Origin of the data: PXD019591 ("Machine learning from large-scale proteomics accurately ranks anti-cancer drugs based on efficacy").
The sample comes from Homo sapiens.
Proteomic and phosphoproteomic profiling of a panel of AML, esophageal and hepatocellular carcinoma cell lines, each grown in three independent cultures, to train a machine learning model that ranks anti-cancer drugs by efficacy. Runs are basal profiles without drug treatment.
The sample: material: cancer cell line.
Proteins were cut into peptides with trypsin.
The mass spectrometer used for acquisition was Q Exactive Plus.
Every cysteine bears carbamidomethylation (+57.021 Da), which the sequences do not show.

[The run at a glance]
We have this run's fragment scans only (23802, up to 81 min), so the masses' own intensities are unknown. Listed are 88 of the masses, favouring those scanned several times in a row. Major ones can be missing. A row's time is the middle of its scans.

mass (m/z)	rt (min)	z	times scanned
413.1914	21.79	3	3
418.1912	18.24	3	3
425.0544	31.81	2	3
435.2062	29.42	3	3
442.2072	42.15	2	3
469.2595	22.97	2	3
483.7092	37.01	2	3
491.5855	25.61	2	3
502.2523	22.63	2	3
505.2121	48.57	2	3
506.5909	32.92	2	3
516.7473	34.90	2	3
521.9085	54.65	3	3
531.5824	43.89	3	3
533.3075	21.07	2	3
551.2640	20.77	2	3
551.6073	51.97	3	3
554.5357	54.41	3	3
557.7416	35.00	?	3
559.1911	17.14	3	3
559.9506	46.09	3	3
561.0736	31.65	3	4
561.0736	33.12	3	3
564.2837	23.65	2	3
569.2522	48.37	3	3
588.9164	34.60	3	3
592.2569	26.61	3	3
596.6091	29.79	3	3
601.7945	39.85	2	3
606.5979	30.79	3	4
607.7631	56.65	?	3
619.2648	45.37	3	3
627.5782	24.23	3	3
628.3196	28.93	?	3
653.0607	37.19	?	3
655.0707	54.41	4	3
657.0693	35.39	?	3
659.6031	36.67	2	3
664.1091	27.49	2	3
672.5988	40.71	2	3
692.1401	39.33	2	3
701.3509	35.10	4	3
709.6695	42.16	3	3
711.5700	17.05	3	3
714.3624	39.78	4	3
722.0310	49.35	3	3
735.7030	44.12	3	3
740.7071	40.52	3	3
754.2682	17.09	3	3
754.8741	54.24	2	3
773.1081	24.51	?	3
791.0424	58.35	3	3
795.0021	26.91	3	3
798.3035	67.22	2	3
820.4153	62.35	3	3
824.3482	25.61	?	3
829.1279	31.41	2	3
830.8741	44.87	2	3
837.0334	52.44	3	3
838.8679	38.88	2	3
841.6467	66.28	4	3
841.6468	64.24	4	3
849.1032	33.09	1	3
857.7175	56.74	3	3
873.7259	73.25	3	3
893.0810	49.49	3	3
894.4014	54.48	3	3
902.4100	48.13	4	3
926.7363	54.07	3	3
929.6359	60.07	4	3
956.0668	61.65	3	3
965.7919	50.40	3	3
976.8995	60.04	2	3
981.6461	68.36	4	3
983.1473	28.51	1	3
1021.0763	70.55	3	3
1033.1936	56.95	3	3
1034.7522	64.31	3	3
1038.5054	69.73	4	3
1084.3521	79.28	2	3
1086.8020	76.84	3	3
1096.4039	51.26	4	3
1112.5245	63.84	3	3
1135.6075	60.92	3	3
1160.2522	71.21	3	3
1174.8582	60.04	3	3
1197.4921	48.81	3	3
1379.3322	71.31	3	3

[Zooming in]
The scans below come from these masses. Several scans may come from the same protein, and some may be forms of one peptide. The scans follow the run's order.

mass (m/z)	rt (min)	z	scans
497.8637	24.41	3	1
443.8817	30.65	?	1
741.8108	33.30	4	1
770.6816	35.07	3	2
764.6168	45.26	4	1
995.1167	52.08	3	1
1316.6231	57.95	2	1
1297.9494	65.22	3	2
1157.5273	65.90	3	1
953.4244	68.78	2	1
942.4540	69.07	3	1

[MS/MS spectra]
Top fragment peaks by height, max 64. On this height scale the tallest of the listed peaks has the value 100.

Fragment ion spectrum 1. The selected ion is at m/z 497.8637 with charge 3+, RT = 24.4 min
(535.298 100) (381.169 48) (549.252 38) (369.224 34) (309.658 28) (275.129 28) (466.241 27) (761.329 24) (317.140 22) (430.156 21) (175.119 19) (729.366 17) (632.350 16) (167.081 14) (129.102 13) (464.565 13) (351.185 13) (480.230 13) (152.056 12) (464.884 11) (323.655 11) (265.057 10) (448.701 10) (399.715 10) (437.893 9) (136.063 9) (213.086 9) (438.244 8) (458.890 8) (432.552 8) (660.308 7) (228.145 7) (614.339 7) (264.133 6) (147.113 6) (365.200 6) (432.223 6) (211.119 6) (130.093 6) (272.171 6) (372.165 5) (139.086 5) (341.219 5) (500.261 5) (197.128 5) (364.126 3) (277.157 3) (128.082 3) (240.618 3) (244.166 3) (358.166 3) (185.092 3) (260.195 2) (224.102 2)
Suggested sequence: ARHDS(+79.97)PDPS(+79.97)PPR (99%)
Peaks accounted for:
175.119,y1
272.171,y2
369.224,y3
317.140,y5^2+
228.145,b2
365.200,b3
480.230,b4
240.618,b4^2+
430.156,b7^2+
438.244,y4-H3PO4
535.298,y5-H3PO4
211.119,b2-NH3
549.252,b5-H3PO4
275.129,b5-H3PO4^2+
323.655,b6-H3PO4^2+
761.329,b7-H3PO4
381.169,b7-H3PO4^2+
185.092,internal-PD-CO
213.086,internal-PD
265.057,internal-S(+79.97)P

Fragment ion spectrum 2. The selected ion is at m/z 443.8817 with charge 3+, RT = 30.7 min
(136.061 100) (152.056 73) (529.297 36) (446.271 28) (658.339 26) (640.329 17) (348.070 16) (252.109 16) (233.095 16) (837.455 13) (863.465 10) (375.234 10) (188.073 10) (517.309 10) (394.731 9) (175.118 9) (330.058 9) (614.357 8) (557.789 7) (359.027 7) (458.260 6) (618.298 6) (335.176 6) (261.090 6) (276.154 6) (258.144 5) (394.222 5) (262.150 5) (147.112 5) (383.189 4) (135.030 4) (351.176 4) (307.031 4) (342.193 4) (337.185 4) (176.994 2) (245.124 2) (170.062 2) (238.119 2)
Suggested sequence: VGGHPTS(+79.97)PAALSR (95%)
Peaks accounted for:
175.118,y1
262.150,y2
375.234,y3
446.271,y4
517.309,y5
614.357,y6
351.176,b4
245.124,y2-NH3
342.193,y7-H3PO4^2+
618.298,b7-H3PO4

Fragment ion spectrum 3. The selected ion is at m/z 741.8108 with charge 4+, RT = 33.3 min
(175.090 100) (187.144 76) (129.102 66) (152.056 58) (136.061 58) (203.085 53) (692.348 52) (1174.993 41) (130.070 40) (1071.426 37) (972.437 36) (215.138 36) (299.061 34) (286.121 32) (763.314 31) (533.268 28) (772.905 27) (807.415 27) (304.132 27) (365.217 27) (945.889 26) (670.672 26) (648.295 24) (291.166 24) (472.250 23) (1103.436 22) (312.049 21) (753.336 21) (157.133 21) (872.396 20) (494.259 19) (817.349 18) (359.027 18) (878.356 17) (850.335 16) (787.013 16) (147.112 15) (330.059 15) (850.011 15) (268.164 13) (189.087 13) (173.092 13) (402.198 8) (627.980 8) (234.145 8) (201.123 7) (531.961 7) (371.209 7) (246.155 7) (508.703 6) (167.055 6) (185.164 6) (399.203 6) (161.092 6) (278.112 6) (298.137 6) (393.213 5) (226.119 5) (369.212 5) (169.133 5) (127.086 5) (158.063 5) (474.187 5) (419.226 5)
Suggested sequence: MATLTSGGEKPNKDLESCS(+79.97)DDDNQGSK (50%) / MATLTSGGEKPNKDLES(+79.97)CSDDDNQGSK (45%)
Too few site-determining ions to place the modification firmly.
Peaks accounted for, taking the likeliest candidate:
147.112,y1
234.145,y2
291.166,y3
419.226,y4
533.268,y5
648.295,y6
763.314,y7
878.356,y8
850.011,y23^3+
203.085,b2
304.132,b3
129.102,y1-H2O
402.198,y4-NH3
474.187,y9-H3PO4^2+
945.889,y17-H3PO4^2+
1174.993,y22-H3PO4^2+
286.121,b3-H2O
399.203,b4-H2O
175.090,a2

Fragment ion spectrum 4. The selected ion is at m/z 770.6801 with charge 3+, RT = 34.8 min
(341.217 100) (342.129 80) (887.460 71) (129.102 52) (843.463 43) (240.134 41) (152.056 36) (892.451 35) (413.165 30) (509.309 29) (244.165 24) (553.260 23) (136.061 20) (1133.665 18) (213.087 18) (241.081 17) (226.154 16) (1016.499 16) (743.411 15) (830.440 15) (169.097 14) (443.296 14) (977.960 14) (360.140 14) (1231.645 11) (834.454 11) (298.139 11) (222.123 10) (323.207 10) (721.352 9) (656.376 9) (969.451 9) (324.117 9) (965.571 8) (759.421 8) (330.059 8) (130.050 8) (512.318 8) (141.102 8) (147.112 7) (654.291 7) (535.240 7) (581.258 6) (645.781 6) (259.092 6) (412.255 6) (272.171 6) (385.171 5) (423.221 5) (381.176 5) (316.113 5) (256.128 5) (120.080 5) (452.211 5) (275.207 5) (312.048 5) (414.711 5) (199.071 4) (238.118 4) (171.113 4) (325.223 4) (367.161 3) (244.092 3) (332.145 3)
Suggested sequence: EKPKVS(+79.97)DSDNNEGSSFPAPPK (65%) / EKPKVSDS(+79.97)DNNEGSSFPAPPK (35%)
Too few site-determining ions to place the modification firmly.
Peaks accounted for, taking the likeliest candidate:
147.112,y1
244.165,y2
341.217,y3
171.113,y3^2+
412.255,y4
509.309,y5
656.376,y6
743.411,y7
830.440,y8
887.460,y9
1016.499,y10
129.102,y1-H2O
226.154,y2-H2O
323.207,y3-H2O
977.960,y19-H3PO4^2+
240.134,b2-H2O
169.097,b3-H2O^2+
325.223,internal-PKV
120.080,immonium F

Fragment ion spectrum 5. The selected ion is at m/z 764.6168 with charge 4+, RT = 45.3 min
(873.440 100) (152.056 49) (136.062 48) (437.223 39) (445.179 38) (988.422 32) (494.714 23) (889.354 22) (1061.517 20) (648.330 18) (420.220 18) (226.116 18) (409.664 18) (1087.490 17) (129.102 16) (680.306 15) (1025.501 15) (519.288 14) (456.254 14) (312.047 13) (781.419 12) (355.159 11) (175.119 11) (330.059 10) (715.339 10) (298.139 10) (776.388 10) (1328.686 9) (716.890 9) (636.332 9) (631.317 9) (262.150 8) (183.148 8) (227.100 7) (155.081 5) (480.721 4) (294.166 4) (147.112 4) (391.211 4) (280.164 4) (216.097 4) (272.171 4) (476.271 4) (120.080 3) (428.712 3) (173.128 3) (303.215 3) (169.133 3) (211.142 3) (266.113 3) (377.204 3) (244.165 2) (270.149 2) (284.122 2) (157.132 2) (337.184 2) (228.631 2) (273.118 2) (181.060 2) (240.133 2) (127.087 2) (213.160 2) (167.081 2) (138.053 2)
Suggested sequence: RHT(+79.97)VEDAVVSQGPEAAGPLSTPQEVSASR (99%)
Peaks accounted for:
175.119,y1
262.150,y2
420.220,y4
519.288,y5
648.330,y6
776.388,y7
873.440,y8
437.223,y8^2+
1061.517,y10
636.332,y12^2+
1328.686,y13
294.166,b2
409.664,b6^2+
889.354,b7
445.179,b7^2+
988.422,b8
494.714,b8^2+
1087.490,b9
680.306,b12^2+
428.712,y8-NH3^2+
1025.501,y21-H2O^2+
377.204,b3-H3PO4
476.271,b4-H3PO4
127.087,internal-GP-CO
155.081,internal-GP
183.148,internal-PL-CO
211.142,internal-PL
216.097,internal-SQ
226.116,internal-PQ
227.100,internal-PE
266.113,internal-GPE-H2O
273.118,internal-SQG
284.122,internal-GPE
298.139,internal-PEA
355.159,internal-PQE

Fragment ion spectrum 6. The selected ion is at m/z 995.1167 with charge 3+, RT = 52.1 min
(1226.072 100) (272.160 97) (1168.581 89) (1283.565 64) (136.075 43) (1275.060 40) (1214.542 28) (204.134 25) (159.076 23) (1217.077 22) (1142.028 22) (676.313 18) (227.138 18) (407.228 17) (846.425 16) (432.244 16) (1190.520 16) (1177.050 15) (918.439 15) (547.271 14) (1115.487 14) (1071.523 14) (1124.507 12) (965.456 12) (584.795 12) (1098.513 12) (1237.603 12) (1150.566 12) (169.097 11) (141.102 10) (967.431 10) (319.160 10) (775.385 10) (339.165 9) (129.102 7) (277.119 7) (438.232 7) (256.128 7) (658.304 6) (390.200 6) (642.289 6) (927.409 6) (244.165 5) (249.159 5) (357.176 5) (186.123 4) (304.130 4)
Suggested sequence: TGLYPASTVCPTREDS(+79.97)PPQAVEDLDGK (90%) / TGLYPASTVCPT(+79.97)REDSPPQAVEDLDGK (10%)
Too few site-determining ions to place the modification firmly.
Peaks accounted for, taking the likeliest candidate:
204.134,y2
319.160,y3
432.244,y4
547.271,y5
676.313,y6
775.385,y7
846.425,y8
1071.523,y10
1168.581,y11
584.795,y11^2+
967.431,y17^2+
1275.060,y23^2+
159.076,b2
272.160,b3
129.102,y1-H2O
186.123,y2-H2O
658.304,y6-H2O
1150.566,y11-H2O
1237.603,y12-H3PO4
918.439,y17-H3PO4^2+
1098.513,y20-H3PO4^2+
1142.028,y21-H3PO4^2+
1226.072,y23-H3PO4^2+
244.165,a3
141.102,internal-PA-CO
169.097,internal-PA
256.128,internal-PAS
357.176,internal-PAST
136.075,immonium Y

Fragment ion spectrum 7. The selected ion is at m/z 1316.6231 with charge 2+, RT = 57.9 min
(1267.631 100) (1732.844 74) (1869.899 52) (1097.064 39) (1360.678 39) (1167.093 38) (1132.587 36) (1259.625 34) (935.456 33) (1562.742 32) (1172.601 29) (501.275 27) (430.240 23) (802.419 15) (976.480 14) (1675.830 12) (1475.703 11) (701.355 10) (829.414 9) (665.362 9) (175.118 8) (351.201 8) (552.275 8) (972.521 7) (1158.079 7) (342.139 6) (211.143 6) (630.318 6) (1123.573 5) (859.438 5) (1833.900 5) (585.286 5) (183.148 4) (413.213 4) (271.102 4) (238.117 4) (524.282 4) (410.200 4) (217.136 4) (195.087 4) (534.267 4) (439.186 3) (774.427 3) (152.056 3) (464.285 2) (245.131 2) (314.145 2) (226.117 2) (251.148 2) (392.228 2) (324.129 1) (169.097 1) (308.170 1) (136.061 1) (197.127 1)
Suggested sequence: SNS(+79.97)APLIHGLSDTSPVFQAEAPSAR (80%) / S(+79.97)NSAPLIHGLSDTSPVFQAEAPSAR (15%)
Too few site-determining ions to place the modification firmly.
Peaks accounted for, taking the likeliest candidate:
175.118,y1
430.240,y4
501.275,y5
630.318,y6
701.355,y7
829.414,y8
976.480,y9
1172.601,y11
1259.625,y12
1360.678,y13
1475.703,y14
1562.742,y15
1675.830,y16
1732.844,y17
1869.899,y18
935.456,y18^2+
1097.064,y21^2+
1132.587,y22^2+
413.213,y4-NH3
1123.573,y22-H2O^2+
1167.093,y23-H3PO4^2+
271.102,b3-H3PO4
342.139,b4-H3PO4
552.275,b6-H3PO4
665.362,b7-H3PO4
802.419,b8-H3PO4
859.438,b9-H3PO4
972.521,b10-H3PO4
1833.900,b18-H3PO4
1267.631,precursor-H3PO4^2+
169.097,internal-AP
183.148,internal-PL-CO
195.087,internal-HG
197.127,internal-PV
211.143,internal-PL
251.148,internal-IH
308.170,internal-IHG

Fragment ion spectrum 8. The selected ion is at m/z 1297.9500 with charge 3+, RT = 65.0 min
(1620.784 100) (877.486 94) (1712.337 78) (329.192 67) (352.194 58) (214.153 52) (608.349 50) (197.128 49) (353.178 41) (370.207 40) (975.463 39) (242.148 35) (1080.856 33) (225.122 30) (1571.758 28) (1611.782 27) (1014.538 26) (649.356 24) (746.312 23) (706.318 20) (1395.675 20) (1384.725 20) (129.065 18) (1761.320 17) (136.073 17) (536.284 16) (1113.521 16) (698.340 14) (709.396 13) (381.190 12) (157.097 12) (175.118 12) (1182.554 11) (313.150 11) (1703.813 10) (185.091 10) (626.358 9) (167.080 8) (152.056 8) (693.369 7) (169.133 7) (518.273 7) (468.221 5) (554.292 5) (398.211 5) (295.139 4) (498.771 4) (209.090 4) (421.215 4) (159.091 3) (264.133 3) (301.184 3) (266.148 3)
Suggested sequence: QIQPSPPWSYDQSYQYLGSIASPSVHPATPIS(+79.97)PGR (90%)
Peaks accounted for:
175.118,y1
329.192,y3
706.318,y6
975.463,y9
1395.675,y13
698.340,y13^2+
242.148,b2
370.207,b3
554.292,b5
398.211,y4-H3PO4
608.349,y6-H3PO4
709.396,y7-H3PO4
877.486,y9-H3PO4
1014.538,y10-H3PO4
649.356,y13-H3PO4^2+
1384.725,y14-H3PO4
1620.784,y30-H3PO4^2+
225.122,b2-NH3
352.194,b3-H2O
353.178,b3-NH3
536.284,b5-H2O
214.153,a2
157.097,internal-PS-CO
167.080,internal-PS-H2O
185.091,internal-PS
295.139,internal-QPS-H2O
313.150,internal-QPS
381.190,internal-PPW
421.215,internal-PSVH
468.221,internal-SPPW
518.273,internal-PSVHP
746.312,internal-PPWSYD
159.091,immonium W

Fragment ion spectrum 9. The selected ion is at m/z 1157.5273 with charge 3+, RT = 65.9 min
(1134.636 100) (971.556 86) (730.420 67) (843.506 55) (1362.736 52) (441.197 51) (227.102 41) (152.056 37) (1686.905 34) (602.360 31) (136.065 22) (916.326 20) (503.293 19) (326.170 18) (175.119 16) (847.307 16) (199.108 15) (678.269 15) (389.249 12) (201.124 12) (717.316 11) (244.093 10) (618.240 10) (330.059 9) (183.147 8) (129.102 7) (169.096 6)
Suggested sequence: KGSDDDGGDS(+79.97)PVQDIDTPEVDLYQLQVNTLR via the M+1 peak (85%)
Peaks accounted for:
175.119,y1
389.249,y3
503.293,y4
602.360,y5
730.420,y6
843.506,y7
971.556,y8
1134.636,y9
1362.736,y11
618.240,b6
847.307,b9
169.096,b2-NH3
916.326,b10-H3PO4
678.269,b14-H3PO4^2+
199.108,internal-TP
227.102,internal-PE
244.093,internal-QD
326.170,internal-PEV
441.197,internal-PEVD

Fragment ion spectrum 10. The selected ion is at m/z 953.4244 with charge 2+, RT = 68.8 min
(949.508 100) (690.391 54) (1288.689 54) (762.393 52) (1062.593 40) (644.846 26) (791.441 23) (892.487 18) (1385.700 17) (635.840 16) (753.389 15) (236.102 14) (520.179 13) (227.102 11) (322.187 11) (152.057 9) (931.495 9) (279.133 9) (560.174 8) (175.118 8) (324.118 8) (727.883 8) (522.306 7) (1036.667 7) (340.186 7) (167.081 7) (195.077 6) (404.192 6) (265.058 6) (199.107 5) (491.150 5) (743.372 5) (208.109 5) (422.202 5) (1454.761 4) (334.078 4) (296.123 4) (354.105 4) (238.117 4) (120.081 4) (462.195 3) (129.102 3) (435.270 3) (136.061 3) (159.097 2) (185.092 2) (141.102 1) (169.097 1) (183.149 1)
Suggested sequence: VSS(+79.97)PS(+79.97)PELGTTPASIFR (55%) / VS(+79.97)SPS(+79.97)PELGTTPASIFR (45%)
Too few site-determining ions to place the modification firmly.
Peaks accounted for, taking the likeliest candidate:
175.118,y1
322.187,y2
435.270,y3
522.306,y4
690.391,y6
791.441,y7
892.487,y8
949.508,y9
1062.593,y10
1288.689,y12
644.846,y12^2+
354.105,b3
931.495,y9-H2O
635.840,y12-H2O^2+
1454.761,y14-H3PO4
727.883,y14-H3PO4^2+
169.097,b2-H2O
520.179,b5-H3PO4
199.107,internal-TP
227.102,internal-PE
265.058,internal-S(+79.97)P
340.186,internal-PEL
491.150,internal-PS(+79.97)PE
120.081,immonium F

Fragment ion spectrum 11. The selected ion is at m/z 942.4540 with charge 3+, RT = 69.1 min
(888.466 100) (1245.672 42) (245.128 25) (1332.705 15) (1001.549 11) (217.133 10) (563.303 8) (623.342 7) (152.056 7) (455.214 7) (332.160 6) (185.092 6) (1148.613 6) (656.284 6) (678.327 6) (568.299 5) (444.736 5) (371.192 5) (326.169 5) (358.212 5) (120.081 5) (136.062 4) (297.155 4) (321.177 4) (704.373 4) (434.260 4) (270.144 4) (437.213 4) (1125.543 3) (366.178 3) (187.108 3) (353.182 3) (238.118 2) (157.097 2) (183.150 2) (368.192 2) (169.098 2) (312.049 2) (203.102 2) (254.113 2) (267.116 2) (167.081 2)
Suggested sequence: VSTTTDS(+79.97)PVSPAQAASPFIPLDELSSK (40%) / VSTTTDSPVS(+79.97)PAQAASPFIPLDELSSK (35%) / VST(+79.97)TTDSPVSPAQAASPFIPLDELSSK (5%)
Too few site-determining ions to place the modification firmly.
Peaks accounted for, taking the likeliest candidate:
321.177,y3
434.260,y4
563.303,y5
678.327,y6
888.466,y8
444.736,y8^2+
1001.549,y9
1148.613,y10
1245.672,y11
623.342,y11^2+
1332.705,y12
187.108,b2
169.098,b2-H2O
270.144,b3-H2O
371.192,b4-H2O
1125.543,b12-H3PO4
157.097,internal-SP-CO
167.081,internal-SP-H2O
185.092,internal-SP
203.102,internal-TT
217.133,internal-PF-CO
245.128,internal-PF
297.155,internal-PAQ
326.169,internal-PLD
332.160,internal-SPF
358.212,internal-PFI
368.192,internal-PAQA
455.214,internal-PLDE
568.299,internal-PLDEL
120.081,immonium F

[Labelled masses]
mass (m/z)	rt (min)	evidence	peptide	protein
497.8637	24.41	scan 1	ARHDS(+79.97)PDPS(+79.97)PPR	BUD13
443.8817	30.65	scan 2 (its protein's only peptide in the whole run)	VGGHPTS(+79.97)PAALSR	DACT3 (rests on one peptide)
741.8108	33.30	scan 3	MATLTSGGEKPNKDLESCS(+79.97)DDDNQGSK (site uncertain)	GPATCH4
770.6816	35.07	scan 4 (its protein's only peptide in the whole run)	EKPKVS(+79.97)DSDNNEGSSFPAPPK (site uncertain)	FYB1 (rests on one peptide)
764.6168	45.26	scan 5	RHT(+79.97)VEDAVVSQGPEAAGPLSTPQEVSASR	ANKRD27
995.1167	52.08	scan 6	TGLYPASTVCPTREDS(+79.97)PPQAVEDLDGK (site uncertain)	GATA1
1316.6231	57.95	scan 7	SNS(+79.97)APLIHGLSDTSPVFQAEAPSAR (site uncertain)	PABIR1
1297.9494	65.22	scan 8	QIQPSPPWSYDQSYQYLGSIASPSVHPATPIS(+79.97)PGR	RUNX1
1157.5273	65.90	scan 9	KGSDDDGGDS(+79.97)PVQDIDTPEVDLYQLQVNTLR via the M+1 peak	SAP30
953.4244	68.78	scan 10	VSS(+79.97)PS(+79.97)PELGTTPASIFR (site uncertain)	GAS2L1
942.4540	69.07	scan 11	VSTTTDS(+79.97)PVSPAQAASPFIPLDELSSK (only a guess)	PABIR1, if the peptide is right